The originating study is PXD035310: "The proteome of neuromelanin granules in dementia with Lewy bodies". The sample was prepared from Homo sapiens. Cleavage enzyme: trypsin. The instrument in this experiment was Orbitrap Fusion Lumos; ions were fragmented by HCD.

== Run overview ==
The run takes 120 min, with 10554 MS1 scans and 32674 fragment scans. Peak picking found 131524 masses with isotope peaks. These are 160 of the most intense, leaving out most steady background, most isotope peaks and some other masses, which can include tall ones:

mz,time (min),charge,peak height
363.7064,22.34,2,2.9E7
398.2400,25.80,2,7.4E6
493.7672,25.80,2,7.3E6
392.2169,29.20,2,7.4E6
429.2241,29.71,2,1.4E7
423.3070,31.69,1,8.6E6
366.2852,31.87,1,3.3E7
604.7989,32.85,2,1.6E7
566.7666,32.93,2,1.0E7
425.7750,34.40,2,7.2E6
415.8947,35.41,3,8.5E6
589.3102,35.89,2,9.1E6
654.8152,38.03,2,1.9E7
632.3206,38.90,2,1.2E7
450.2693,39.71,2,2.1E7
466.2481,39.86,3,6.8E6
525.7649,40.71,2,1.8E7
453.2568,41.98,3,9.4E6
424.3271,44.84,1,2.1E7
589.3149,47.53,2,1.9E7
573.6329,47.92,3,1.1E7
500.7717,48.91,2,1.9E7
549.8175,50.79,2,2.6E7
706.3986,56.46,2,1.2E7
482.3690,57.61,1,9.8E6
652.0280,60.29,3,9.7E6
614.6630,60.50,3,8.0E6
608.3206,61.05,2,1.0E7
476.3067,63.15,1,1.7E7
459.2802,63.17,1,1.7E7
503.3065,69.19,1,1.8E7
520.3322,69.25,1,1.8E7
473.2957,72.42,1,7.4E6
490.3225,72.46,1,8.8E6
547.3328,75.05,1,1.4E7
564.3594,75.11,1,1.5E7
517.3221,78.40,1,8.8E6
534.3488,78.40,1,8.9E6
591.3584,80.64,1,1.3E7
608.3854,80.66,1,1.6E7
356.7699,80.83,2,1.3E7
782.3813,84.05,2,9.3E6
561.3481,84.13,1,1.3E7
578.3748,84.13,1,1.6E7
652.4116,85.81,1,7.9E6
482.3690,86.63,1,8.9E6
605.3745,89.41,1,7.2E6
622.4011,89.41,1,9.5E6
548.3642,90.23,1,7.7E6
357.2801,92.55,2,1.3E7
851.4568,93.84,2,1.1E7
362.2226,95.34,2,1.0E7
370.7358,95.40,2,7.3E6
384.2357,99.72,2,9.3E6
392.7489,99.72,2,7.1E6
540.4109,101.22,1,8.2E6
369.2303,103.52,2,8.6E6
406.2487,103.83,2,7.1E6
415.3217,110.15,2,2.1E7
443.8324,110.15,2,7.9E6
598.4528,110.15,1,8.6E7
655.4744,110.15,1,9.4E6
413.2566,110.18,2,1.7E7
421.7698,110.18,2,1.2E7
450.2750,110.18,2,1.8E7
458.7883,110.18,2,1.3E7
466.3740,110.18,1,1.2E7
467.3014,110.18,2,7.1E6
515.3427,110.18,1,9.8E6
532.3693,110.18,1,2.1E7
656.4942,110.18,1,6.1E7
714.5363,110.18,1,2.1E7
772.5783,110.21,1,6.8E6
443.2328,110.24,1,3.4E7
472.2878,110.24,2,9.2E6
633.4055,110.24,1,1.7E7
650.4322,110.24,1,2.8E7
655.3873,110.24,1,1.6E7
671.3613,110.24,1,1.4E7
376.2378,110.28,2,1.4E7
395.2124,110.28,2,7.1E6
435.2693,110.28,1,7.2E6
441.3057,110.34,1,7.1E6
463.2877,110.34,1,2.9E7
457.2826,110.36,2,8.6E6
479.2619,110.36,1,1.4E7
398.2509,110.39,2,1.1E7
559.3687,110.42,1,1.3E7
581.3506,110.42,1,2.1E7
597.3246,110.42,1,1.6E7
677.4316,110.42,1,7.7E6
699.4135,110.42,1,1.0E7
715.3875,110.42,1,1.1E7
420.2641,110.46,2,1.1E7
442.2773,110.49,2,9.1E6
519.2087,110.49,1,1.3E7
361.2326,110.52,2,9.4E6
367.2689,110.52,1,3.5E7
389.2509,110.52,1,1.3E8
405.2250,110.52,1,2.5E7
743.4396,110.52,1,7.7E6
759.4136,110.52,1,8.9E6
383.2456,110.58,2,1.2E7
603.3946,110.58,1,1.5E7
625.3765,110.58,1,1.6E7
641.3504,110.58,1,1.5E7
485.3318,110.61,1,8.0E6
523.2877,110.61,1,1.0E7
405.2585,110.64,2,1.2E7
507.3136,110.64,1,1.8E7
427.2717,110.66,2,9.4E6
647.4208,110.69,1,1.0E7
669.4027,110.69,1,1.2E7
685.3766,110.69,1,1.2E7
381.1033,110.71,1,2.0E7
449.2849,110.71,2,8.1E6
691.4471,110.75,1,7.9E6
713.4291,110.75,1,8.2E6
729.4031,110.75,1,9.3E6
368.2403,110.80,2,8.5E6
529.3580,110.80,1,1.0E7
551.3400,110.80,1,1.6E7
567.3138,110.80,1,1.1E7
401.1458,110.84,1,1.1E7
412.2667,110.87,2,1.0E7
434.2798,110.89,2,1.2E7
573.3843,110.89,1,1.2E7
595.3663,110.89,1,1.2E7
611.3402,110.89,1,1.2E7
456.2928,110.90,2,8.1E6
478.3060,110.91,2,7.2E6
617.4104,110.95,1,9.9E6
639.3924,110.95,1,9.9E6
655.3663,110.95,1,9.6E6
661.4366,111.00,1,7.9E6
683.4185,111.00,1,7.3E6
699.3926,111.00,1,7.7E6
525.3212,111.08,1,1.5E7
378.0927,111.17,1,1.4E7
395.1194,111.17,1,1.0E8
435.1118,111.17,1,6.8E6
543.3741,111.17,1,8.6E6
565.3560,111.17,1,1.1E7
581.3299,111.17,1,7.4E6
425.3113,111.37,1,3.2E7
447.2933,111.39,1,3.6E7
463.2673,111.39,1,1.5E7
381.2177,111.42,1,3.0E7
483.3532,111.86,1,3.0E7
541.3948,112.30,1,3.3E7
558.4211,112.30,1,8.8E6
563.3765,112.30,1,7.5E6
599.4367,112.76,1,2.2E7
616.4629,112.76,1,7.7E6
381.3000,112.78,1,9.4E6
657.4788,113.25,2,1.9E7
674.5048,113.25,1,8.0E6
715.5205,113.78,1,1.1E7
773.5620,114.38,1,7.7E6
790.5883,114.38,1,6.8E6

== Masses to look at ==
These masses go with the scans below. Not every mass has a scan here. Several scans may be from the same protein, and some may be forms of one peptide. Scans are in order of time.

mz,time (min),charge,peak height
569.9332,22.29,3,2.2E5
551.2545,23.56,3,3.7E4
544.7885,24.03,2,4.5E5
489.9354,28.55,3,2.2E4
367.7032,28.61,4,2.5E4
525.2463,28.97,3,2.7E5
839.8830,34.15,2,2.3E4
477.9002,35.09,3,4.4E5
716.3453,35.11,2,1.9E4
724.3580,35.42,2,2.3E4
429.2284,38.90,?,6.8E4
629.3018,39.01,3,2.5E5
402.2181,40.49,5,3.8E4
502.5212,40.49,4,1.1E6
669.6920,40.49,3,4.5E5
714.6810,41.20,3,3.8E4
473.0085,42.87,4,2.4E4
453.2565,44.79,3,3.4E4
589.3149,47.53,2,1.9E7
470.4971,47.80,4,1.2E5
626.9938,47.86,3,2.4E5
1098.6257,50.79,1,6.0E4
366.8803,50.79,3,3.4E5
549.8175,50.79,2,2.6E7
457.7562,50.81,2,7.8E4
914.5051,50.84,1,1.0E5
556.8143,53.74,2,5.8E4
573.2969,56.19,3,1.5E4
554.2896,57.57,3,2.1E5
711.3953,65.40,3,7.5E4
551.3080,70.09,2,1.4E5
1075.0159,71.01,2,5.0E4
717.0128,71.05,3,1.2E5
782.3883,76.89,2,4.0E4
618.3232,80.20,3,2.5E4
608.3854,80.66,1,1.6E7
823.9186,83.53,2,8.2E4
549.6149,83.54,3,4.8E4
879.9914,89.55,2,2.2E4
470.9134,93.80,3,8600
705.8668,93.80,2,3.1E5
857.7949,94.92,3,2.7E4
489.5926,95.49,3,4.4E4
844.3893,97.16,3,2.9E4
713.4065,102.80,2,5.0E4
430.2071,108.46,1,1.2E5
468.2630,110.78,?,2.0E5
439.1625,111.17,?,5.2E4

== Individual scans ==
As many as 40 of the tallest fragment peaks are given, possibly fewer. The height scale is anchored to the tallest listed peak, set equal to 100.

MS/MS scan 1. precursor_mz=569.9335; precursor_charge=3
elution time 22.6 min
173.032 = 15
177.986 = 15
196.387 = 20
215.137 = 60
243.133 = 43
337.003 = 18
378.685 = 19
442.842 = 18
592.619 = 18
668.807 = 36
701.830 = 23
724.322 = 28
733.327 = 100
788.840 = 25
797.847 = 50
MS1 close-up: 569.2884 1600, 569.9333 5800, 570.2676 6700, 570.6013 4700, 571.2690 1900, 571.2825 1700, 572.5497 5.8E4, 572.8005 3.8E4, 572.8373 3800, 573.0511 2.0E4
ID: LEEEGQSLK[+57.0215]DEM[+15.9949]AR
Certainty: 10%
Could also be: LEEEGQSLKD[+57.0215]EM[+15.9949]AR (10%); LEEEGQSLKDE[+57.0215]M[+15.9949]AR (10%); LEEE[+57.0215]GQSLKDEM[+15.9949]AR (5%)
The site of the modification is ambiguous.
From: Glial fibrillary acidic protein (GFAP, P14136), if the peptide is right
Interpreted peaks for the leading candidate: {"y11++": 668.807, "y12++": 733.327, "y13++": 797.847, "b2": 243.133, "y12-H2O++": 724.322, "y13-H2O++": 788.840, "a2": 215.137}

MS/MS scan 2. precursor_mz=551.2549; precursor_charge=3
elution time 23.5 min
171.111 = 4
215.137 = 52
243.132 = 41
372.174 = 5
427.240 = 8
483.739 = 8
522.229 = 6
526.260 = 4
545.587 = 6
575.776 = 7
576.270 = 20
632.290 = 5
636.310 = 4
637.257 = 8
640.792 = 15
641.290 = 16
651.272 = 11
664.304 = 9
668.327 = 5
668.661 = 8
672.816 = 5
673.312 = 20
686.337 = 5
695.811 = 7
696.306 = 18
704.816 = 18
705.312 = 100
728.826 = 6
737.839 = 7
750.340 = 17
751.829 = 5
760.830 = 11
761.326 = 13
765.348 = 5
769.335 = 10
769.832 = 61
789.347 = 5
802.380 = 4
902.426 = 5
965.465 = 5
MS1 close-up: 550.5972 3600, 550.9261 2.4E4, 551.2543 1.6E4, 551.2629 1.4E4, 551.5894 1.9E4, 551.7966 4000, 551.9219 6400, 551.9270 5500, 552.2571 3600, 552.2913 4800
ID: LEEEGQ[+0.9840]SLKDEM[+15.9949]AR
Certainty: 95%
From: Glial fibrillary acidic protein (GFAP, P14136)
Interpreted peaks: {"y4": 522.229, "y5": 637.257, "y6": 765.348, "y8": 965.465, "y10++": 576.270, "y11++": 640.792, "y12++": 705.312, "y13++": 769.832, "b2": 243.132, "b3": 372.174, "y12-CH4SO++": 673.312, "y12-H2O++": 696.306, "y13-H2O++": 760.830, "y13-NH3++": 761.326, "a2": 215.137, "y11++ 13C": 641.290}

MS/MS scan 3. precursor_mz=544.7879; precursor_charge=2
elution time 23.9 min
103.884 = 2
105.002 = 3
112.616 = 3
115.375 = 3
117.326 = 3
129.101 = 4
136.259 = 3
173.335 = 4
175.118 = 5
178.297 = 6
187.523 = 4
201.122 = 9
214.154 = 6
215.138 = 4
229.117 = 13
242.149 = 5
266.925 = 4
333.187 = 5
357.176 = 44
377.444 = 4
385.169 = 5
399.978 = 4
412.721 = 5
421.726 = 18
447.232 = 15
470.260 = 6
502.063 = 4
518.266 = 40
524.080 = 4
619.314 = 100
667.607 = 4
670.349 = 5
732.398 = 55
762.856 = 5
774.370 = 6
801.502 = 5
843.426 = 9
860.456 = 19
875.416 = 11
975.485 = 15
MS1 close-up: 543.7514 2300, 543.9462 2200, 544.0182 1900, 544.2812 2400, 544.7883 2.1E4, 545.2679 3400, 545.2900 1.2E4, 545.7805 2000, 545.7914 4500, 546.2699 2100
ID: LDQLTANSAR
Certainty: 99%
From: Glial fibrillary acidic protein (GFAP, P14136)
Interpreted peaks: {"y1": 175.118, "y3": 333.187, "y4": 447.232, "y5": 518.266, "y6": 619.314, "y7": 732.398, "y8": 860.456, "y9": 975.485, "b2": 229.117, "b3": 357.176, "b4": 470.260, "b8": 843.426, "y8-H2O++": 421.726, "a2": 201.122, "int QL-CO": 214.154, "int LT": 215.138, "int QL": 242.149}

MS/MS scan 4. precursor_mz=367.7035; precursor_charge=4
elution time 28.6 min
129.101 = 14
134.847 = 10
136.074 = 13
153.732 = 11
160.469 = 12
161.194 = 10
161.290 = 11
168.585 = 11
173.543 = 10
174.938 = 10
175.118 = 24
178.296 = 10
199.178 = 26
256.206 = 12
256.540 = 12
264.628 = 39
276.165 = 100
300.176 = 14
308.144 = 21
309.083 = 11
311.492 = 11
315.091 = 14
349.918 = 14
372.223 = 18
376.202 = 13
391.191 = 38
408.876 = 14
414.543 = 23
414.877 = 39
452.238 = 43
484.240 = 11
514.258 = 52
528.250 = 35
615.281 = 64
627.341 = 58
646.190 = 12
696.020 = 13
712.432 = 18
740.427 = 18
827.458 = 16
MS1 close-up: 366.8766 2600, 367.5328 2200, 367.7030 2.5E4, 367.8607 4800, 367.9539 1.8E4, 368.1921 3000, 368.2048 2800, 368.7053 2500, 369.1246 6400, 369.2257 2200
ID: LIDREIISHDTR
Certainty: 99%
From: NADH-cytochrome b5 reductase 3 (CYB5R3, P00387)
Interpreted peaks: {"y1": 175.118, "y2": 276.165, "y3": 391.191, "y4": 528.250, "y4++": 264.628, "y5": 615.281, "y5++": 308.144, "y9+++": 376.202, "y10+++": 414.543, "y11+++": 452.238, "b5": 627.341, "b6": 740.427, "a2": 199.178, "a6": 712.432, "int IDRE": 514.258}

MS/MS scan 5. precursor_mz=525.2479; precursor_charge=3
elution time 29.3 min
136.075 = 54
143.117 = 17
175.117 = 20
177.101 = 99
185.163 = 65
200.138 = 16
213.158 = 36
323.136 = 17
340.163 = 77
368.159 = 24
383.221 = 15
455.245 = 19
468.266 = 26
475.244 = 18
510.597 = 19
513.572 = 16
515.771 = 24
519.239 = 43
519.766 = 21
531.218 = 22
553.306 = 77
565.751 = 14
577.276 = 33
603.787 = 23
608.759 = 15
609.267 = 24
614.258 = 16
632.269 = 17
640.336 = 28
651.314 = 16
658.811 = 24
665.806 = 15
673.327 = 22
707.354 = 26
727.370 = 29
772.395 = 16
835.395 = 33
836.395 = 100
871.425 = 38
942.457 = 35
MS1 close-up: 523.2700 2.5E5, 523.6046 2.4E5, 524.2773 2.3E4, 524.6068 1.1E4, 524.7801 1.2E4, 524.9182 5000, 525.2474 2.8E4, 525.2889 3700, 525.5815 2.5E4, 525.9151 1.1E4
ID: [+57.0215]-FYYTAGSSSPTHAK
Certainty: 70%
From: Claudin-11 (CLDN11, O75508), if the peptide is right
Interpreted peaks: {"y5": 553.306, "y6": 640.336, "y7": 727.370, "y9": 871.425, "y10": 942.457, "y12++": 603.787, "b2": 368.159, "b3": 531.218, "b4": 632.269, "y2-H2O": 200.138, "b4-H2O": 614.258, "a1": 177.101, "a2": 340.163, "precursor-H2O+++": 519.239, "immonium Y": 136.075}

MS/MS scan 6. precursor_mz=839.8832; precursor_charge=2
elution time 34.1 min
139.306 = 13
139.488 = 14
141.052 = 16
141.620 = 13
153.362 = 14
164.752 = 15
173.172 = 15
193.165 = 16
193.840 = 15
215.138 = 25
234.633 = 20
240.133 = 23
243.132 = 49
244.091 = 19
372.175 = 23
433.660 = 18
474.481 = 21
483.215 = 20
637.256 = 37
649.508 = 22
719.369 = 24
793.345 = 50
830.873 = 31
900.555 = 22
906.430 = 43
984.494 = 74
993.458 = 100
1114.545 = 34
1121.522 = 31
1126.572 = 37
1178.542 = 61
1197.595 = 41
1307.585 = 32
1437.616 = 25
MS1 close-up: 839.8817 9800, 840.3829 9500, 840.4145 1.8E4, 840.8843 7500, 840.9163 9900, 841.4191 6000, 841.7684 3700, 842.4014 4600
Against scan 2, this peptide measures about 27.01 Da heavier. Shared peaks include scan 2's b2, b3 and y5.
ID: LEEEGQSLK[+27.9949]DEM[+15.9949]AR
Certainty: 90%
From: Glial fibrillary acidic protein (GFAP, P14136)
Interpreted peaks: {"y5": 637.256, "y6": 793.345, "y7": 906.430, "y8": 993.458, "y9": 1121.522, "y10": 1178.542, "y11": 1307.585, "b2": 243.132, "b3": 372.175, "y10-CH4SO": 1114.545, "a2": 215.138, "precursor-H2O++": 830.873}

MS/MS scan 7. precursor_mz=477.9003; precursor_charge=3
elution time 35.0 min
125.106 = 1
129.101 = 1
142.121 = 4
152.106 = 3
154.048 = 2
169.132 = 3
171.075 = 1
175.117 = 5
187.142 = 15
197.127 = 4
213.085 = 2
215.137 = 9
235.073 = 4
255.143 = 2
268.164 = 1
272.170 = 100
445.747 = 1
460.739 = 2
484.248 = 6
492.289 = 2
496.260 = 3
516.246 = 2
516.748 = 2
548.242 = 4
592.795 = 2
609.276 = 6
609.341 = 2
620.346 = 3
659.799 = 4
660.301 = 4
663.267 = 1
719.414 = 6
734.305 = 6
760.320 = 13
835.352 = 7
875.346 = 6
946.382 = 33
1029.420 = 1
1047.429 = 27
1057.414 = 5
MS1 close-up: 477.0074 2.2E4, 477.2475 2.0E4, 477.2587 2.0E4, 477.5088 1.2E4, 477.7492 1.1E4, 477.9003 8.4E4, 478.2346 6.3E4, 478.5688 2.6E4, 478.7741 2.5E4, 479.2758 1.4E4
ID: LTADFREDPDPR
Certainty: 99%
From: Aspartate aminotransferase, cytoplasmic (GOT1, P17174)
Interpreted peaks: {"y1": 175.117, "y2": 272.170, "y4": 484.248, "y8++": 516.246, "y10++": 609.276, "y11++": 659.799, "b2": 215.137, "y2-NH3": 255.143, "b2-H2O": 197.127, "b3-H2O": 268.164, "a2": 187.142, "int DP": 213.085, "int DFRE": 548.242, "y8++ 13C": 516.748, "y11++ 13C": 660.301}

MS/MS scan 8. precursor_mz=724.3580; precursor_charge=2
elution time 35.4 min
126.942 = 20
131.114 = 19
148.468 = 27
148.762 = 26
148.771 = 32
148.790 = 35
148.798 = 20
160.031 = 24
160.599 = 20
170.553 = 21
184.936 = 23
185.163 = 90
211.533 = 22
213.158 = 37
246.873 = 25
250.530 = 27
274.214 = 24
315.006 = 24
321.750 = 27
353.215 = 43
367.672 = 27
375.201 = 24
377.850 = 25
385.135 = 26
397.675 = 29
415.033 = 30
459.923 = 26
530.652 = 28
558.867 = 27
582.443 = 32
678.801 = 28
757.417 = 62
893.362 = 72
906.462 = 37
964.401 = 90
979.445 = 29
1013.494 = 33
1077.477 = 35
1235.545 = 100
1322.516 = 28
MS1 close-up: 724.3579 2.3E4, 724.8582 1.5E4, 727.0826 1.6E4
ID: VISALAEM[+15.9949]DSGPNK
Certainty: 90%
From: Kinesin-like protein KIF1A (KIF1A, Q12756)
Interpreted peaks: {"y8": 893.362, "y9": 964.401, "y10": 1077.477, "y12": 1235.545, "b2": 213.158, "b4-H2O": 353.215, "a2": 185.163}

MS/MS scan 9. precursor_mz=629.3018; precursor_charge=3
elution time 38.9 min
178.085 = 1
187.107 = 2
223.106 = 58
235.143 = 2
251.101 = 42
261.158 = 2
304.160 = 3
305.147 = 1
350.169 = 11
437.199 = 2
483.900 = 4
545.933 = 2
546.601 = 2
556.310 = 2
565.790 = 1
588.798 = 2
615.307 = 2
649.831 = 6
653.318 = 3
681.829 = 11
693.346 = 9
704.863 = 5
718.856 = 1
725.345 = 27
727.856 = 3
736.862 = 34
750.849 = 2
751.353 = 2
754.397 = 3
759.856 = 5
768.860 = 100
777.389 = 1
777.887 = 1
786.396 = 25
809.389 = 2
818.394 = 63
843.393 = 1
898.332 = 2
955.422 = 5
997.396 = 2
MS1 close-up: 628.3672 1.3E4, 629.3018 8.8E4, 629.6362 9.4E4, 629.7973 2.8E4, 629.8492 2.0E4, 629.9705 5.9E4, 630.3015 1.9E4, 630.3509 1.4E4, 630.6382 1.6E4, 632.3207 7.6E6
ID: SYVSSGEM[+15.9949]M[+15.9949]VGGLAPGRR
Certainty: 90%
From: Glial fibrillary acidic protein (GFAP, P14136)
Interpreted peaks: {"y11++": 588.798, "y12++": 653.318, "y13++": 681.829, "y14++": 725.345, "y15++": 768.860, "y16++": 818.394, "y16+++": 545.933, "b2": 251.101, "b3": 350.169, "b4": 437.199, "y13-CH4SO++": 649.831, "y14-CH4SO++": 693.346, "y15-CH4SO++": 736.862, "y15-H2O++": 759.856, "y16-CH4SO++": 786.396, "y16-H2O++": 809.389, "a2": 223.106, "int VS": 187.107}

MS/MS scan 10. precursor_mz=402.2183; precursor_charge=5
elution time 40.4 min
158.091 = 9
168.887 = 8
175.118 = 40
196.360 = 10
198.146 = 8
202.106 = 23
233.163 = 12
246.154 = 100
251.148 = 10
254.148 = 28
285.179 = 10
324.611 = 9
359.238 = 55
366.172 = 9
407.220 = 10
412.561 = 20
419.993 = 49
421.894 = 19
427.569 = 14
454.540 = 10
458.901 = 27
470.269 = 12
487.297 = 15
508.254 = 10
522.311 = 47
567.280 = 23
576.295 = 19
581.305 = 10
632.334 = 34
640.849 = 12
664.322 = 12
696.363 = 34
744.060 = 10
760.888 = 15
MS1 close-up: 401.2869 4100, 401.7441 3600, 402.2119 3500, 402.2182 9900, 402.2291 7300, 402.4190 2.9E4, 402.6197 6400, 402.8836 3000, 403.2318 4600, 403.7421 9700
ID: KIHEEEVRELQEQLAR
Certainty: 90%
From: Glial fibrillary acidic protein (GFAP, P14136)
Interpreted peaks: {"y1": 175.118, "y2": 246.154, "y3": 359.238, "y4": 487.297, "b10++": 632.334, "b10+++": 421.894, "b11++": 696.363, "b12++": 760.888, "y1-NH3": 158.091, "y4-NH3": 470.269, "b9-NH3++": 567.280, "int IH": 251.148}

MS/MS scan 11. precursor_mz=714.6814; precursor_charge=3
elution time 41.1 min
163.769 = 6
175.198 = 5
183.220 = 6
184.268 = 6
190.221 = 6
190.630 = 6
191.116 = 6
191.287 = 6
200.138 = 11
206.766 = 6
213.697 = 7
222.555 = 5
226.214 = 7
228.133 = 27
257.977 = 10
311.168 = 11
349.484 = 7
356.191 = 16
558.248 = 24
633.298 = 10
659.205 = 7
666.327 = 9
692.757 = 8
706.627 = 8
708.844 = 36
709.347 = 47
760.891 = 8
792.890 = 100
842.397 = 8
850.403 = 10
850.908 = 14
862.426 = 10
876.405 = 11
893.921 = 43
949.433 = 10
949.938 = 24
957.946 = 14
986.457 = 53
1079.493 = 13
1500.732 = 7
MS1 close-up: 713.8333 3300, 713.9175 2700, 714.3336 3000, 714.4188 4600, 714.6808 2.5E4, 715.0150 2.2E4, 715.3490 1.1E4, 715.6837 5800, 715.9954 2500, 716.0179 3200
ID: [+57.0215]-LGQSDPAPLQHQM[+15.9949]DIYQK
Certainty: 35%
From: Transketolase (TKT, P29401), if the peptide is right
Interpreted peaks: {"y11++": 708.844, "y13++": 792.890, "y14++": 850.403, "y15++": 893.921, "y16++": 957.946, "y17++": 986.457, "b2": 228.133, "b3": 356.191, "b5": 558.248, "y13-CH4SO++": 760.891, "y16-NH3++": 949.433, "a2": 200.138, "y11++ 13C": 709.347, "y14++ 13C": 850.908}

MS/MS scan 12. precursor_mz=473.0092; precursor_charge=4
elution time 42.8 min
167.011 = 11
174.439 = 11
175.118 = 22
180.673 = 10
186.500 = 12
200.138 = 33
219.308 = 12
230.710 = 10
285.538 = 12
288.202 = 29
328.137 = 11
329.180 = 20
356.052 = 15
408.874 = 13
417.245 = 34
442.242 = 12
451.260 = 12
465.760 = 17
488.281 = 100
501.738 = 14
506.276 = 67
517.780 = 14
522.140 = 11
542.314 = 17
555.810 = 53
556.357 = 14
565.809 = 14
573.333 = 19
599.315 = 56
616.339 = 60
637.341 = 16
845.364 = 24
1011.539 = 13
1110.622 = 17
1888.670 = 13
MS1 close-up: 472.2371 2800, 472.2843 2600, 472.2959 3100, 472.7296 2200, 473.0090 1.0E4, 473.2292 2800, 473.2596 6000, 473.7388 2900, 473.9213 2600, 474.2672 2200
ID: AKEPTK[+57.0215]LADVYQAELR
Certainty: 35%
Could also be: AKEPTKLAD[+57.0215]VYQAELR (30%)
The site of the modification is ambiguous.
From: Glial fibrillary acidic protein (GFAP, P14136), if the peptide is right
Interpreted peaks for the leading candidate: {"y1": 175.118, "y2": 288.202, "y3": 417.245, "y4": 488.281, "y5": 616.339, "b2": 200.138, "b3": 329.180, "b9": 1011.539, "b9++": 506.276, "b10++": 555.810, "b11++": 637.341, "y5-NH3": 599.315}

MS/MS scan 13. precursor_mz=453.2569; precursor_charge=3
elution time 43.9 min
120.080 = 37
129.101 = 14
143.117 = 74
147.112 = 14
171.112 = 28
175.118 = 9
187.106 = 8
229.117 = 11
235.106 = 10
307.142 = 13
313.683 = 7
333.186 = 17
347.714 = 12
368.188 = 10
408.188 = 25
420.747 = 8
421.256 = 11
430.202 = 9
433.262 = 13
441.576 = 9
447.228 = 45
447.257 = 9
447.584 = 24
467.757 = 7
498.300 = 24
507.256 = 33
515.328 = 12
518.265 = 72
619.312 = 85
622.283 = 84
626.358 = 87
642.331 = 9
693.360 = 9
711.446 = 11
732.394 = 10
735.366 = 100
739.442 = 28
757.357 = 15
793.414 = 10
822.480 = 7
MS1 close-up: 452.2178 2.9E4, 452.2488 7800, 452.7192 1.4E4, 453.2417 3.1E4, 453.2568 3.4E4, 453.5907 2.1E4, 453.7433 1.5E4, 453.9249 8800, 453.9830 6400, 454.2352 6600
Against scan 3, this peptide measures about 269.19 Da heavier. Recurring here: that scan's y1, y3, y4, y5, y6 and y7. Moved by the same mass: scan 3's b2 to 498.300 (b4 here), b3 to 626.358 (b5 here), b4 to 739.442 (b6 here).
ID: LRLDQLTANSAR
Certainty: 99%
From: Glial fibrillary acidic protein (GFAP, P14136)
Interpreted peaks: {"y1": 175.118, "y3": 333.186, "y4": 447.228, "y5": 518.265, "y6": 619.312, "y7": 732.394, "b4": 498.300, "b5": 626.358, "b5++": 313.683, "b6": 739.442, "b7++": 420.747, "y4-NH3": 430.202, "b7-H2O": 822.480, "a6": 711.446, "int LD": 229.117}
Looks chimeric with: GLLDVTC[+57.0215]K [z=2] - y1 147.112, b2 171.112, y2 307.142, y3 408.188, y4 507.256, y5 622.283, y6 735.366

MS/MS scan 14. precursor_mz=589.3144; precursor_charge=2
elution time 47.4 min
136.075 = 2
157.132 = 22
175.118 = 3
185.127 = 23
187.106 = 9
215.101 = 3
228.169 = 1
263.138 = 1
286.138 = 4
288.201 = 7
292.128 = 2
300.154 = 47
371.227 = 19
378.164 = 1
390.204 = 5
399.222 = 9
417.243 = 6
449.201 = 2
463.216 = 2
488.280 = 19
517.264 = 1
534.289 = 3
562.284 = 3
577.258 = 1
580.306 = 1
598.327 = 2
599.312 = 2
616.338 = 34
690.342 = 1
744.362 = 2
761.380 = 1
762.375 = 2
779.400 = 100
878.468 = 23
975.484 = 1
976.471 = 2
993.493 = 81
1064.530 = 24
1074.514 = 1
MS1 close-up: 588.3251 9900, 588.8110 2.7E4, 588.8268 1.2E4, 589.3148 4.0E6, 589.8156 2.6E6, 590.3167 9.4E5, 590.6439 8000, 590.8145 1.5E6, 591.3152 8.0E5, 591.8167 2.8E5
ID: LADVYQAELR
Certainty: 99%
From: Glial fibrillary acidic protein (GFAP, P14136)
Interpreted peaks: {"y1": 175.118, "y2": 288.201, "y3": 417.243, "y4": 488.280, "y5": 616.338, "y6": 779.400, "y6++": 390.204, "y7": 878.468, "y8": 993.493, "y9": 1064.530, "b2": 185.127, "b3": 300.154, "b4": 399.222, "b5": 562.284, "b6": 690.342, "b7": 761.380, "y5-H2O": 598.327, "y5-NH3": 599.312, "y6-NH3": 762.375, "y8-H2O": 975.484, "y8-NH3": 976.471, "a2": 157.132, "a4": 371.227, "a5": 534.289, "precursor-H2O++": 580.306, "int DV-CO": 187.106, "int DV": 215.101, "int VY": 263.138, "int ADV": 286.138, "int YQ": 292.128, "int DVY": 378.164, "int ADVY": 449.201, "immonium Y": 136.075}

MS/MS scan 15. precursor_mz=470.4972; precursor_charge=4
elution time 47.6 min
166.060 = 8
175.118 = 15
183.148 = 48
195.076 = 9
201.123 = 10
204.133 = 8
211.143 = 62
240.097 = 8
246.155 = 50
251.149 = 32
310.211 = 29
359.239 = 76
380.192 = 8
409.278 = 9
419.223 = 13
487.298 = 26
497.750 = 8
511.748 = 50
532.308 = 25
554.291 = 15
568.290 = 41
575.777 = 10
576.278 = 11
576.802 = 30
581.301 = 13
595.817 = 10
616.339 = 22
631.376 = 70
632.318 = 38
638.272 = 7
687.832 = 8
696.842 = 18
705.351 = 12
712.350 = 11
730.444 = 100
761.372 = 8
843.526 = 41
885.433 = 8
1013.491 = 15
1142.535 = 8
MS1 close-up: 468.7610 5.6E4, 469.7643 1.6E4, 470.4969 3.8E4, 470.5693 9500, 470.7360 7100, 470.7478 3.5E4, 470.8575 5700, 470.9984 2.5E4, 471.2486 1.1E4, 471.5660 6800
Relative to scan 10, the neutral mass is about 128.10 Da lighter. Shared peaks include that scan's y1, y2, y3 and y4. Moved by the same mass, divided by the ion's charge: scan 10's b10++ to 568.290 (b9++ here), b11++ to 632.318 (b10++ here), b12++ to 696.842 (b11++ here).
ID: IHEEEVRELQEQLAR
Certainty: 99%
From: Glial fibrillary acidic protein (GFAP, P14136)
Interpreted peaks: {"y1": 175.118, "y2": 246.155, "y3": 359.239, "y4": 487.298, "y5": 616.339, "b2": 251.149, "b3": 380.192, "b5": 638.272, "b8++": 511.748, "b9++": 568.290, "b10++": 632.318, "b11++": 696.842, "b11-H2O++": 687.832}

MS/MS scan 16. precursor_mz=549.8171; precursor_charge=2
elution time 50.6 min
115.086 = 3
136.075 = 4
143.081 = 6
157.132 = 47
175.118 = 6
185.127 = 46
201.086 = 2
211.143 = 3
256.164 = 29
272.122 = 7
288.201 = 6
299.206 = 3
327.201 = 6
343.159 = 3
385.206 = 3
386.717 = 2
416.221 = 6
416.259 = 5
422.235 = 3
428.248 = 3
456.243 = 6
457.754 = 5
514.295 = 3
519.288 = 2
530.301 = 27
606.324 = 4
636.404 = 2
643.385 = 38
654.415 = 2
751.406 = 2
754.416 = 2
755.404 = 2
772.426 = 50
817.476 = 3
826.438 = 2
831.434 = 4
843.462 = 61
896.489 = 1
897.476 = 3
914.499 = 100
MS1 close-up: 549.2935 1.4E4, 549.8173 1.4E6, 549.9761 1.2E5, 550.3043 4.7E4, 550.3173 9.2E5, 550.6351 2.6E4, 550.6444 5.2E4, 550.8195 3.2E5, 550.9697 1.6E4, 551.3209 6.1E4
ID: ALAAELNQLR
Certainty: 99%
From: Glial fibrillary acidic protein (GFAP, P14136)
Interpreted peaks: {"y1": 175.118, "y2": 288.201, "y3": 416.259, "y4": 530.301, "y5": 643.385, "y6": 772.426, "y6++": 386.717, "y7": 843.462, "y7++": 422.235, "y8": 914.499, "y8++": 457.754, "y9++": 514.295, "b2": 185.127, "b3": 256.164, "b4": 327.201, "b5": 456.243, "y6-H2O": 754.416, "y6-NH3": 755.404, "y7-NH3": 826.438, "y8-H2O": 896.489, "y8-NH3": 897.476, "a2": 157.132, "a4": 299.206, "a5": 428.248, "int AA-CO": 115.086, "int AA": 143.081, "int AE": 201.086, "int AAE": 272.122, "int LAAE": 385.206}
Looks chimeric with: KLTPITYPQGLAM[+15.9949]AK [z=3] - y6 606.324, b6 654.415, b7 817.476, y8 831.434

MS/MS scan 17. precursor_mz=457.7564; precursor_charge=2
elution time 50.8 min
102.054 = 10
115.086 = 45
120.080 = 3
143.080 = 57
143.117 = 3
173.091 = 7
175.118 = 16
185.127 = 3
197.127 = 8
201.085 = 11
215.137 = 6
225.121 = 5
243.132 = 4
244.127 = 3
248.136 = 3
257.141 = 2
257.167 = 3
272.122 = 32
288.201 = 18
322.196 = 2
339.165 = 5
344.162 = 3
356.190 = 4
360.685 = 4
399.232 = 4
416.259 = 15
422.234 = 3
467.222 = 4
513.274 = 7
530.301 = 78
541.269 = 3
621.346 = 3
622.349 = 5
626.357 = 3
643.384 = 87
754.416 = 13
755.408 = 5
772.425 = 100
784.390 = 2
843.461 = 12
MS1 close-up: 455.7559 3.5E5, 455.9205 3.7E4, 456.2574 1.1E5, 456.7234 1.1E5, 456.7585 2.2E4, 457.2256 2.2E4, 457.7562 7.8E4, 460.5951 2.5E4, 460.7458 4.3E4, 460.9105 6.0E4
Against scan 16, the neutral mass is about 184.12 Da lighter. The two peak together, so the shorter may have broken off the longer in the ion source. Shared peaks include that scan's y1, y2, y3, y4, y5, y6, y7 and y7++. Moved by the same mass: that scan's b4 to 143.080 (b2 here), b5 to 272.122 (b3 here).
ID: AAELNQLR
Certainty: 99%
From: Glial fibrillary acidic protein (GFAP, P14136)
Interpreted peaks: {"y1": 175.118, "y2": 288.201, "y3": 416.259, "y4": 530.301, "y5": 643.384, "y5++": 322.196, "y6": 772.425, "y7": 843.461, "y7++": 422.234, "b2": 143.080, "b3": 272.122, "y3-NH3": 399.232, "y4-NH3": 513.274, "y4-NH3++": 257.141, "y5-NH3": 626.357, "y6-H2O": 754.416, "a2": 115.086, "a3": 244.127, "int AE-CO": 173.091, "int AE": 201.085, "int EL-CO": 215.137, "int EL-H2O": 225.121, "int EL": 243.132, "int LNQ": 356.190, "immonium E": 102.054}

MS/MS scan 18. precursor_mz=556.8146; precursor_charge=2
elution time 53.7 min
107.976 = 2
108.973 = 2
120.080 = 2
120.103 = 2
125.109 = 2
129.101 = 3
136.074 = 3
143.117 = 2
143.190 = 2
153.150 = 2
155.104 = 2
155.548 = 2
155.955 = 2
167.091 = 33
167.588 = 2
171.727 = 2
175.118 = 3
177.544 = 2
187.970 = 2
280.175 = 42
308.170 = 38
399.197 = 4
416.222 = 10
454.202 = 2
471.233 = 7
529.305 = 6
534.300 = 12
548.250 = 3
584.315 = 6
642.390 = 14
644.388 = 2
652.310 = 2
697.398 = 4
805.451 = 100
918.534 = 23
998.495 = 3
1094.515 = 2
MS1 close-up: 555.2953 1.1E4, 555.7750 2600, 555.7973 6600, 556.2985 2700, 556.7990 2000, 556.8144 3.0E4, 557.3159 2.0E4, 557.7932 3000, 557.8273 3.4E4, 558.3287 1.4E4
ID: [+57.0215]-HIYLLPSGR
Certainty: 55%
Could also be: H[+57.0215]IYLLPSGR (35%)
The site of the modification is ambiguous.
From: Aspartate aminotransferase, cytoplasmic (GOT1, P17174)
Interpreted peaks for the leading candidate: {"y1": 175.118, "y4": 416.222, "y5": 529.305, "y6": 642.390, "y7": 805.451, "y8": 918.534, "b2": 308.170, "b3": 471.233, "b4": 584.315, "b5": 697.398, "y4-NH3": 399.197, "a1": 167.091, "a2": 280.175, "immonium Y": 136.074}

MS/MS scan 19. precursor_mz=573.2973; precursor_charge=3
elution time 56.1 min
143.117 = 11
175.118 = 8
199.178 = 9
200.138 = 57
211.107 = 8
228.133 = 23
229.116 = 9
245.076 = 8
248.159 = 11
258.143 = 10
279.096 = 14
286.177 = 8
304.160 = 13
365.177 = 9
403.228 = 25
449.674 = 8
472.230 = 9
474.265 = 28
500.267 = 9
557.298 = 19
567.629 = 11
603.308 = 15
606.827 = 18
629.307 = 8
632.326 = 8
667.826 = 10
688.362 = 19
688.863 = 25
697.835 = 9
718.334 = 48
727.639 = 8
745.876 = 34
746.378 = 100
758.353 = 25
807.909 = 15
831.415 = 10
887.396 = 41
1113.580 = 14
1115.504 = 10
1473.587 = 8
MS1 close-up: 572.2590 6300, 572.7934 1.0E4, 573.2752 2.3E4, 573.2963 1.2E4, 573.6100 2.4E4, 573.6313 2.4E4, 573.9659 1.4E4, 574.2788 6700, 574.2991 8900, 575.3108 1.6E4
ID: NLDYVATSIH[+57.0215]EAVTK
Certainty: 30%
Could also be: NLDYVATSIHE[+57.0215]AVTK (5%)
The site of the modification is ambiguous.
From: Aspartate aminotransferase, cytoplasmic (GOT1, P17174), if the peptide is right
Interpreted peaks for the leading candidate: {"y2": 248.159, "y10": 1113.580, "y10++": 557.298, "y11++": 606.827, "y12++": 688.362, "y13++": 745.876, "b2": 228.133, "b2-NH3": 211.107, "a2": 200.138, "precursor-NH3+++": 567.629, "y12++ 13C": 688.863}

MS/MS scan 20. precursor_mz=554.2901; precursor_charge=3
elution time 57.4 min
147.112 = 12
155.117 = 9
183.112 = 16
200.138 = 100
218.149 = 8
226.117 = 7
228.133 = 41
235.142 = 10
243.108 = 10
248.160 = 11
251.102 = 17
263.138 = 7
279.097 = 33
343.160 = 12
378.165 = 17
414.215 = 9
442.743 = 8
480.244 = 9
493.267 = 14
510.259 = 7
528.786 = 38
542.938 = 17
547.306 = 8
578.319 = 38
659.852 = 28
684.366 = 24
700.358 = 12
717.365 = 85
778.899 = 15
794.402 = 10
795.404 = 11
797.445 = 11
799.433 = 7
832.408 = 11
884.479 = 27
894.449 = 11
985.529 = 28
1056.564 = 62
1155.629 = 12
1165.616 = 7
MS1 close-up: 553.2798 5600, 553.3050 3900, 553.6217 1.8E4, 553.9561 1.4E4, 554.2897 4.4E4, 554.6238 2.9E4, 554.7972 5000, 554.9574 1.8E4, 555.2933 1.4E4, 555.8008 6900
ID: NLDYVATSIHEAVTK
Certainty: 99%
From: Aspartate aminotransferase, cytoplasmic (GOT1, P17174)
Interpreted peaks: {"y1": 147.112, "y2": 248.160, "y5": 547.306, "y6": 684.366, "y7": 797.445, "y8": 884.479, "y8++": 442.743, "y9": 985.529, "y9++": 493.267, "y10": 1056.564, "y10++": 528.786, "y11": 1155.629, "y11++": 578.319, "y12++": 659.852, "y13++": 717.365, "b2": 228.133, "b3": 343.160, "a2": 200.138, "int YV-CO": 235.142, "int DY-CO": 251.102, "int YV": 263.138, "int DY": 279.097, "int DYV": 378.165}

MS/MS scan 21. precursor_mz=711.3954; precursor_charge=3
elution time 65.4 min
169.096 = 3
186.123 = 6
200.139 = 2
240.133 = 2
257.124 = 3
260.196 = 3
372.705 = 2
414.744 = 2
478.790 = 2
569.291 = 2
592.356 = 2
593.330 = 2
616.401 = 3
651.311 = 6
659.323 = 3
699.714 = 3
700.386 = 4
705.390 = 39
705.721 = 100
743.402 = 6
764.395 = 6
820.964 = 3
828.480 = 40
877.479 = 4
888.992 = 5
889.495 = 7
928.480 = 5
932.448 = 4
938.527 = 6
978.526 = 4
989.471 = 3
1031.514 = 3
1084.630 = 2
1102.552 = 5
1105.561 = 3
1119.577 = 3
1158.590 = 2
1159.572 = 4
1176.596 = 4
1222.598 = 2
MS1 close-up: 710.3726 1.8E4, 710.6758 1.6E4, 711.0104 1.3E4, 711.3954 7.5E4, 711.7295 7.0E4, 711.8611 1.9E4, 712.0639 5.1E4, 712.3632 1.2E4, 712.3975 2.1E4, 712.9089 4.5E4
ID: unidentified

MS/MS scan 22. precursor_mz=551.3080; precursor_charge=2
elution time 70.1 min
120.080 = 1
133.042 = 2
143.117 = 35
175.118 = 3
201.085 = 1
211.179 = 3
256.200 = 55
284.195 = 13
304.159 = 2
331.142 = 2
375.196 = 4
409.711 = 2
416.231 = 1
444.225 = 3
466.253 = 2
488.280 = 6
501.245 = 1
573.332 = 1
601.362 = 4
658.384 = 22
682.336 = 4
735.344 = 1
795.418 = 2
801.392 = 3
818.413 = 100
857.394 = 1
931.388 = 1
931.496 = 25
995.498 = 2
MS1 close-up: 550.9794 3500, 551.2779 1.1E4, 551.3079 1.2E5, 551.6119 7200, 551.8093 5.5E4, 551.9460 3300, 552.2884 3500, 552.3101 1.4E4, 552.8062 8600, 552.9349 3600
ID: [+57.0215]-LLC[+57.0215]GLLAER
Certainty: 85%
From: Macrophage migration inhibitory factor (MIF, P14174)
Interpreted peaks: {"y1": 175.118, "y2": 304.159, "y3": 375.196, "y4": 488.280, "y5": 601.362, "y6": 658.384, "y7": 818.413, "y7++": 409.711, "y8": 931.496, "y8++": 466.253, "b2": 284.195, "b3": 444.225, "b4": 501.245, "y7-NH3": 801.392, "a1": 143.117, "a2": 256.200, "a3": 416.231, "int AE": 201.085, "int LC[+57.0215]G": 331.142, "immonium C(cam)": 133.042}

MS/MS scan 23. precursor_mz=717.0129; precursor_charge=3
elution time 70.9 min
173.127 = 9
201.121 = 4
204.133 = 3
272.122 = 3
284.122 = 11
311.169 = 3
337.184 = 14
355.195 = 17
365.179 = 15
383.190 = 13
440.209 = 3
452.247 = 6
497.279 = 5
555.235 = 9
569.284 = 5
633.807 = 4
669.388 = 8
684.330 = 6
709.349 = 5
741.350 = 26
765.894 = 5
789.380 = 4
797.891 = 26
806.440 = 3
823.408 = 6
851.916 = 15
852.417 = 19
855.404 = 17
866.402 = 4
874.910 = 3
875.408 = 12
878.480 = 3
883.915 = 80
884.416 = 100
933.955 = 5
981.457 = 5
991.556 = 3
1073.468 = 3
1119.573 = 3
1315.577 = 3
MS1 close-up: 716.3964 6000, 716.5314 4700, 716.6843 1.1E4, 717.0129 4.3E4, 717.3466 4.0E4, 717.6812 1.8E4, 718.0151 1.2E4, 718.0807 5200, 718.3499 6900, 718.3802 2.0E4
ID: [-17.0265]-QATVGDINTERPGM[+15.9949]LDFTGK
Certainty: 99%
From: Acyl-CoA-binding protein (DBI, P07108)
Interpreted peaks: {"y2": 204.133, "y4": 452.247, "y8": 884.416, "y9": 981.457, "y10++": 569.284, "y11++": 633.807, "y12++": 684.330, "y13++": 741.350, "y14++": 797.891, "y15++": 855.404, "y16++": 883.915, "b3": 284.122, "b4": 383.190, "b5": 440.209, "b6": 555.235, "y8-H2O": 866.402, "y13-CH4SO++": 709.349, "y14-CH4SO++": 765.894, "y14-NH3++": 789.380, "y15-CH4SO++": 823.408, "y16-CH4SO++": 851.916, "y16-H2O++": 874.910, "y16-NH3++": 875.408, "b4-H2O": 365.179, "a4": 355.195, "int TV-CO": 173.127, "int TV": 201.121, "int VGD": 272.122, "y16-CH4SO++ 13C": 852.417}

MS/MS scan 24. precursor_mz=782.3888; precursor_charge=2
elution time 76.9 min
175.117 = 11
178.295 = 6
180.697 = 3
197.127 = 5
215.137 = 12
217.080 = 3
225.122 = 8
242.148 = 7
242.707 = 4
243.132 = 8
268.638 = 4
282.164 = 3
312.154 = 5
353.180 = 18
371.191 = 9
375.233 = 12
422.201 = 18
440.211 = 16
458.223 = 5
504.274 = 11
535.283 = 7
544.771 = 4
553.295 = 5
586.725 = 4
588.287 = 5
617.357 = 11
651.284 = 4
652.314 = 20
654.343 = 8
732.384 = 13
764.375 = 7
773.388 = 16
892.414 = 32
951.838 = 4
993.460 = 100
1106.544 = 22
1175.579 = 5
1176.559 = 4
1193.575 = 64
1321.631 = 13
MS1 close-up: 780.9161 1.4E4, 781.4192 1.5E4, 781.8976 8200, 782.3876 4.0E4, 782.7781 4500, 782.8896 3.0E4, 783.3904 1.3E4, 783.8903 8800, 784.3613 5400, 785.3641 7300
ID: Q[+0.9840]LQSLTC[+57.0215]DLESLR
Certainty: 99%
From: Glial fibrillary acidic protein (GFAP, P14136)
Interpreted peaks: {"y1": 175.117, "y3": 375.233, "y4": 504.274, "y5": 617.357, "y6": 732.384, "y7": 892.414, "y8": 993.460, "y9": 1106.544, "y10": 1193.575, "y11": 1321.631, "b2": 243.132, "b3": 371.191, "b4": 458.223, "y9-H2O++": 544.771, "y10-NH3": 1176.559, "y10-H2O++": 588.287, "y11-H2O++": 652.314, "b2-H2O": 225.122, "b3-H2O": 353.180, "b4-H2O": 440.211, "b5-H2O": 553.295, "b6-H2O": 654.343, "a2": 215.137, "int ES": 217.080, "int LQ": 242.148}

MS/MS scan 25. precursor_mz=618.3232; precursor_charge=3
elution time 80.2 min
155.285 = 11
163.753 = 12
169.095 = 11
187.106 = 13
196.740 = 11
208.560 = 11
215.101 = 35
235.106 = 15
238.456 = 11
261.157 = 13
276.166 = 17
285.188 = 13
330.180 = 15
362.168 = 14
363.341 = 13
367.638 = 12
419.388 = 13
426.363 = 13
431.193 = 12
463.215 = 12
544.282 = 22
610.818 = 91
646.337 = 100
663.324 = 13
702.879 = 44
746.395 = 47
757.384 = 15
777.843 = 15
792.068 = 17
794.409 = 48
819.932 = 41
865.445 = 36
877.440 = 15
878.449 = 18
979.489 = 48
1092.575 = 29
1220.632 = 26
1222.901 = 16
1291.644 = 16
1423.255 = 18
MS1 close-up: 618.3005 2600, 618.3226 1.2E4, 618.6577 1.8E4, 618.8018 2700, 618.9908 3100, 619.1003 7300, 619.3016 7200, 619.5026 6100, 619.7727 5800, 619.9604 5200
ID: VDFSLAGALNAGFK[+57.0215]ETR
Certainty: 40%
Could also be: VDFSLAGALNAGFKE[+57.0215]TR (30%)
The site of the modification is ambiguous.
From: Glial fibrillary acidic protein (GFAP, P14136), if the peptide is right
Interpreted peaks for the leading candidate: {"y2": 276.166, "y6": 794.409, "y7": 865.445, "y8": 979.489, "y9": 1092.575, "y11": 1220.632, "y11++": 610.818, "y12++": 646.337, "y13++": 702.879, "y14++": 746.395, "y15++": 819.932, "y16++": 877.440, "b2": 215.101, "b3": 362.168, "b4-H2O": 431.193, "a2": 187.106, "int FS": 235.106, "int DFSL": 463.215}

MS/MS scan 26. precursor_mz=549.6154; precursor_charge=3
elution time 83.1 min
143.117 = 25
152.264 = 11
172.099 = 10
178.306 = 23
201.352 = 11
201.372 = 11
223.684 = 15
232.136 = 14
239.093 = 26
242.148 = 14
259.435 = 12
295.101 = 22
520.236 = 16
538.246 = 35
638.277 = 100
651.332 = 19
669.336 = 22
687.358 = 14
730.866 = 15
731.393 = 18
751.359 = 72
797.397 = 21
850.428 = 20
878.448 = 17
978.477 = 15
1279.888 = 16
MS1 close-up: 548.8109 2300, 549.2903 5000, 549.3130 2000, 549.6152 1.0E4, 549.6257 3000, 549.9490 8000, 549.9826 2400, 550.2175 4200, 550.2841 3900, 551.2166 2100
ID: EPESILQVLSQM[+15.9949]EK
Certainty: 90%
From: Aspartate aminotransferase, cytoplasmic (GOT1, P17174)
Interpreted peaks: {"y5": 638.277, "y6": 751.359, "y7": 850.428, "y8": 978.477, "b6": 669.336, "b7": 797.397, "y6-CH4SO": 687.358, "b5-H2O": 538.246, "b6-H2O": 651.332, "b8-H2O": 878.448, "int LQ": 242.148}

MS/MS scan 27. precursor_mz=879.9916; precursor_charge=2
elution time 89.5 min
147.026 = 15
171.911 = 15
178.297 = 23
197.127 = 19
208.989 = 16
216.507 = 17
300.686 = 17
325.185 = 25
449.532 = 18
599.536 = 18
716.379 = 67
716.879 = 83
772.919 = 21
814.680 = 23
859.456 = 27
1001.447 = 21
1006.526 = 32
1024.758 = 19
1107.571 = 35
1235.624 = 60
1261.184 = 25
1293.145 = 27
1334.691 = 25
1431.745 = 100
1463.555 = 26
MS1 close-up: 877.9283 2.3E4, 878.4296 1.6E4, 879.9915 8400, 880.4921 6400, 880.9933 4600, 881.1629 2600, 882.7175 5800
ID: ITIPVQTFSNLQIRE
Certainty: 99%
From: Glial fibrillary acidic protein (GFAP, P14136)
Interpreted peaks: {"y7": 859.456, "y8": 1006.526, "y9": 1107.571, "y10": 1235.624, "y11": 1334.691, "y12": 1431.745, "y12++": 716.379, "y13++": 772.919, "b2-H2O": 197.127, "int PVQ": 325.185, "y12++ 13C": 716.879}

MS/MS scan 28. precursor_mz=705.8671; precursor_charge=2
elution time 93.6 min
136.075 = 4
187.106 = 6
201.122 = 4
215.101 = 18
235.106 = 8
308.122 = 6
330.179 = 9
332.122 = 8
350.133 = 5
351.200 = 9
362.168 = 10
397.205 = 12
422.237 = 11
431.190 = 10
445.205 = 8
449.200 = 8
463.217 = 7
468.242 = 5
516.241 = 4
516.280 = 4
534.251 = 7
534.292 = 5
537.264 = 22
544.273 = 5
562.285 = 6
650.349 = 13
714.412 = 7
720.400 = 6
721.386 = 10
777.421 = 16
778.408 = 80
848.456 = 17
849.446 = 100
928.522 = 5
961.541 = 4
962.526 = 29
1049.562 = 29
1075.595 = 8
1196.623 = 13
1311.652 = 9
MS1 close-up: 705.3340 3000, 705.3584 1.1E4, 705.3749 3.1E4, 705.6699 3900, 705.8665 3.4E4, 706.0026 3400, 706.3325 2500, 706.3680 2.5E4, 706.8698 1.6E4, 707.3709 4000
ID: VDFSLAGALN[+0.9840]AGFK
Certainty: 99%
From: Glial fibrillary acidic protein (GFAP, P14136)
Interpreted peaks: {"y3": 351.200, "y4": 422.237, "y5": 537.264, "y6": 650.349, "y7": 721.386, "y8": 778.408, "y9": 849.446, "y10": 962.526, "y11": 1049.562, "y12": 1196.623, "y13": 1311.652, "b2": 215.101, "b3": 362.168, "b4": 449.200, "b5": 562.285, "y11-H2O++": 516.280, "b4-H2O": 431.190, "b5-H2O": 544.273, "a2": 187.106, "a5": 534.292, "int SL": 201.122, "int FS": 235.106, "int DFS-H2O": 332.122, "int DFS": 350.133, "int DFSL": 463.217}

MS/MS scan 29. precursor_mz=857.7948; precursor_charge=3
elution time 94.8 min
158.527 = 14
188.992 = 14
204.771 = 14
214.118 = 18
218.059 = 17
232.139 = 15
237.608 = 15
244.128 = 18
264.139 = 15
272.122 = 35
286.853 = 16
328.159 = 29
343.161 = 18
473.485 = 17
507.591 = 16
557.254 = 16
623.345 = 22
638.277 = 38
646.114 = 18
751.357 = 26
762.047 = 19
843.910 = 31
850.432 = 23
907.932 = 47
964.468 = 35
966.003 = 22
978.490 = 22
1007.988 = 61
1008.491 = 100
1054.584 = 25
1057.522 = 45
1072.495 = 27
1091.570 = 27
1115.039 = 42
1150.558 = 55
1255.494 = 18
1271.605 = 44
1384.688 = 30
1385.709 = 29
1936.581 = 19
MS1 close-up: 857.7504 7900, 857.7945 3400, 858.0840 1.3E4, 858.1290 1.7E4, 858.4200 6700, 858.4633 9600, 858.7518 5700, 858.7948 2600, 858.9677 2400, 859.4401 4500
ID: [+57.0215]-VGNLTVVGKEPESILQVLSQM[+15.9949]EK
Certainty: 35%
From: Aspartate aminotransferase, cytoplasmic (GOT1, P17174), if the peptide is right
Interpreted peaks: {"y5": 638.277, "y6": 751.357, "y7": 850.432, "y8": 978.490, "y9": 1091.570, "y17++": 966.003, "b2": 214.118, "b3": 328.159, "b10": 1054.584, "b6-H2O": 623.345}

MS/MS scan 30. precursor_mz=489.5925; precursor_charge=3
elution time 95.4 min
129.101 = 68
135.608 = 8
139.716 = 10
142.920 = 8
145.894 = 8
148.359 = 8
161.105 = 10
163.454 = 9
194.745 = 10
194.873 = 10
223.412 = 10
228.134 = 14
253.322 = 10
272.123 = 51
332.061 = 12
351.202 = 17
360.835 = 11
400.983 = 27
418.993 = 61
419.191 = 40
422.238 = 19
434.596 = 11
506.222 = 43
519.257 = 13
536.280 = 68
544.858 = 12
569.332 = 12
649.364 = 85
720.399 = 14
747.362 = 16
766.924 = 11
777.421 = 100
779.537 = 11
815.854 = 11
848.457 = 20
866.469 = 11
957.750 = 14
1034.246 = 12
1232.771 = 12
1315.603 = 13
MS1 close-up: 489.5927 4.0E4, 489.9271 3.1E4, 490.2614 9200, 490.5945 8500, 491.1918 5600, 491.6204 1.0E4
Against scan 28, the neutral mass is about 56.04 Da heavier. Recurring here: scan 28's y3 and y4. Moved by the same mass: scan 28's y7 to 777.421 (y8 here).
ID: [+57.0215]-VDFSLAGALNAGFK
Certainty: 75%
From: Glial fibrillary acidic protein (GFAP, P14136), if the peptide is right
Interpreted peaks: {"y3": 351.202, "y4": 422.238, "y5": 536.280, "y6": 649.364, "y7": 720.399, "y8": 777.421, "y9": 848.457, "b2": 272.123, "b3": 419.191, "b4": 506.222, "b7": 747.362, "y5-NH3": 519.257, "a1": 129.101, "int LN": 228.134}

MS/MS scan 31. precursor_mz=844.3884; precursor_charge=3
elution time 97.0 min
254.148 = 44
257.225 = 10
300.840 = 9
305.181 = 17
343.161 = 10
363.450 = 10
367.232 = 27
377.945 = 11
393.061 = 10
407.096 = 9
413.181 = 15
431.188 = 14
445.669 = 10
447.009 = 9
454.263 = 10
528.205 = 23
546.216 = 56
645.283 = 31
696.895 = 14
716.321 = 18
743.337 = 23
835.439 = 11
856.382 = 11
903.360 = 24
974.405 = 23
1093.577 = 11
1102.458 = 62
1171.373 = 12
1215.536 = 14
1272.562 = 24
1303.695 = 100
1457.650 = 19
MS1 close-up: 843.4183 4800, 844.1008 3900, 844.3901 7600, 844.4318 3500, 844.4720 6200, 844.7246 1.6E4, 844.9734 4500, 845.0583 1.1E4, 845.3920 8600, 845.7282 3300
ID: [-17.0265]-QAFTDVATGSLGQGLGAAC[+57.0215]GM[+15.9949]AYTGK
Certainty: 90%
From: Transketolase (TKT, P29401)
Interpreted peaks: {"y3": 305.181, "y7": 743.337, "y8": 903.360, "y9": 974.405, "y11": 1102.458, "y12": 1215.536, "y13": 1272.562, "y15": 1457.650, "b4": 431.188, "b5": 546.216, "b6": 645.283, "b7": 716.321, "b4-H2O": 413.181, "b5-H2O": 528.205, "b9-H2O": 856.382}

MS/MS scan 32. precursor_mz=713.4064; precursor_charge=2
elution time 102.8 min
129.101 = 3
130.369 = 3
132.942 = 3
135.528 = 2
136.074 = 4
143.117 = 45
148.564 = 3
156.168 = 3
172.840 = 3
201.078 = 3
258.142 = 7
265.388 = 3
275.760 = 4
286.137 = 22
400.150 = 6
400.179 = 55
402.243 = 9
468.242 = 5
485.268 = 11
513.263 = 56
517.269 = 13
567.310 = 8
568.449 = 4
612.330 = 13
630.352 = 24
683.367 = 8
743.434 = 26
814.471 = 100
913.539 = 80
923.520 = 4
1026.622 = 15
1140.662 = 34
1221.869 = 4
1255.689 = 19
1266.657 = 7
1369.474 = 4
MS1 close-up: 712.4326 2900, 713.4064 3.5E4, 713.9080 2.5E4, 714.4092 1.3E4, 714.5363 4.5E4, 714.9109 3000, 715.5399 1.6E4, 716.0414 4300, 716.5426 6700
ID: [+57.0215]-LDNLVAILDINR
Certainty: 90%
From: Transketolase (TKT, P29401)
Interpreted peaks: {"y3": 402.243, "y4": 517.269, "y5": 630.352, "y6": 743.434, "y7": 814.471, "y8": 913.539, "y9": 1026.622, "y10": 1140.662, "y11": 1255.689, "b2": 286.137, "b3": 400.179, "b4": 513.263, "b5": 612.330, "b6": 683.367, "a1": 143.117, "a2": 258.142, "a4": 485.268}

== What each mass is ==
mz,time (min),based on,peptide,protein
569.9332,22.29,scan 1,LEEEGQSLK[+57.0215]DEM[+15.9949]AR (only a guess),"GFAP, if the peptide is right"
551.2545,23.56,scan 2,LEEEGQ[+0.9840]SLKDEM[+15.9949]AR,GFAP
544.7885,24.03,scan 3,LDQLTANSAR,GFAP
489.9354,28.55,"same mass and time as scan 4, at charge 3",LIDREIISHDTR,CYB5R3
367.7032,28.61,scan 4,LIDREIISHDTR,CYB5R3
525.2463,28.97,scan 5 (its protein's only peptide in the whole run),[+57.0215]-FYYTAGSSSPTHAK (uncertain),"CLDN11, if the peptide is right (rests on one peptide)"
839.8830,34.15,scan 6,LEEEGQSLK[+27.9949]DEM[+15.9949]AR,GFAP
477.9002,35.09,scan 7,LTADFREDPDPR,GOT1
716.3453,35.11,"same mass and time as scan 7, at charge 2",LTADFREDPDPR,GOT1
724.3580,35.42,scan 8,VISALAEM[+15.9949]DSGPNK,KIF1A
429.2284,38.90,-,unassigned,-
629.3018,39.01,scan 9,SYVSSGEM[+15.9949]M[+15.9949]VGGLAPGRR,GFAP
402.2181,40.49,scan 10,KIHEEEVRELQEQLAR,GFAP
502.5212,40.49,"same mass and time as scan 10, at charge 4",KIHEEEVRELQEQLAR,GFAP
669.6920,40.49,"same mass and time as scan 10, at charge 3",KIHEEEVRELQEQLAR,GFAP
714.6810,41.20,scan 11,[+57.0215]-LGQSDPAPLQHQM[+15.9949]DIYQK (only a guess),"TKT, if the peptide is right"
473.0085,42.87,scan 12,AKEPTK[+57.0215]LADVYQAELR (only a guess),"GFAP, if the peptide is right"
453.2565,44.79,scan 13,LRLDQLTANSAR,GFAP
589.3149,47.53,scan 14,LADVYQAELR,GFAP
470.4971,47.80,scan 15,IHEEEVRELQEQLAR,GFAP
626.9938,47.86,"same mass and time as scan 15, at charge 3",IHEEEVRELQEQLAR,GFAP
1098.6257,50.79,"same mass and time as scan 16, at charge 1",ALAAELNQLR,GFAP
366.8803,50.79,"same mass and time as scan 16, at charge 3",ALAAELNQLR,GFAP
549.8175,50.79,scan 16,ALAAELNQLR,GFAP
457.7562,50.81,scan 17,AAELNQLR,GFAP
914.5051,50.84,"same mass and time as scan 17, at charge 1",AAELNQLR,GFAP
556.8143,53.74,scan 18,[+57.0215]-HIYLLPSGR (site uncertain),GOT1
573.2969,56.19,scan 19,NLDYVATSIH[+57.0215]EAVTK (only a guess),"GOT1, if the peptide is right"
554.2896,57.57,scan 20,NLDYVATSIHEAVTK,GOT1
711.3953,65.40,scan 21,unassigned,-
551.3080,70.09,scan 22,[+57.0215]-LLC[+57.0215]GLLAER,MIF
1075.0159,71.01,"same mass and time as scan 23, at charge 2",[-17.0265]-QATVGDINTERPGM[+15.9949]LDFTGK,DBI
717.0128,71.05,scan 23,[-17.0265]-QATVGDINTERPGM[+15.9949]LDFTGK,DBI
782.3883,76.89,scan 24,Q[+0.9840]LQSLTC[+57.0215]DLESLR,GFAP
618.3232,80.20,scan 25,VDFSLAGALNAGFK[+57.0215]ETR (only a guess),"GFAP, if the peptide is right"
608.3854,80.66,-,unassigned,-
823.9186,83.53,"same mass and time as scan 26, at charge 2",EPESILQVLSQM[+15.9949]EK,GOT1
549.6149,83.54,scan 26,EPESILQVLSQM[+15.9949]EK,GOT1
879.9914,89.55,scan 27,ITIPVQTFSNLQIRE,GFAP
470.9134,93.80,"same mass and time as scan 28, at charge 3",VDFSLAGALN[+0.9840]AGFK,GFAP
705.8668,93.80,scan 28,VDFSLAGALN[+0.9840]AGFK,GFAP
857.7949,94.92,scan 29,[+57.0215]-VGNLTVVGKEPESILQVLSQM[+15.9949]EK (only a guess),"GOT1, if the peptide is right"
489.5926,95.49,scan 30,[+57.0215]-VDFSLAGALNAGFK (uncertain),"GFAP, if the peptide is right"
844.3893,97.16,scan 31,[-17.0265]-QAFTDVATGSLGQGLGAAC[+57.0215]GM[+15.9949]AYTGK,TKT
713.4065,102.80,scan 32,[+57.0215]-LDNLVAILDINR,TKT
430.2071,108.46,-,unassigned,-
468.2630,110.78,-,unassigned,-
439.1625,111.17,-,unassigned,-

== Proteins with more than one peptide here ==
- Scans 2, 3, 6, 9, 10, 13, 14, 15, 16, 17, 24, 27 and 28: 12 peptides of Glial fibrillary acidic protein (GFAP, P14136). These scans cover residues 13-30, 50-63, 96-105, 112-121, 125-136, 202-217, 288-300, 331-344 and 377-391 of its 432 residues. Scans 1, 12, 25 and 30 may belong here too.
- Scans 7, 18, 20 and 26: 4 peptides of Aspartate aminotransferase, cytoplasmic (GOT1, P17174). These scans cover residues 21-32, 277-290, 379-387 and 397-411 of its 413 residues. Scans 19 and 29 may belong here too.
- Scans 31 and 32: 2 peptides of Transketolase (TKT, P29401). These scans cover residues 115-140 and 175-186 of its 623 residues. Scan 11 may belong here too.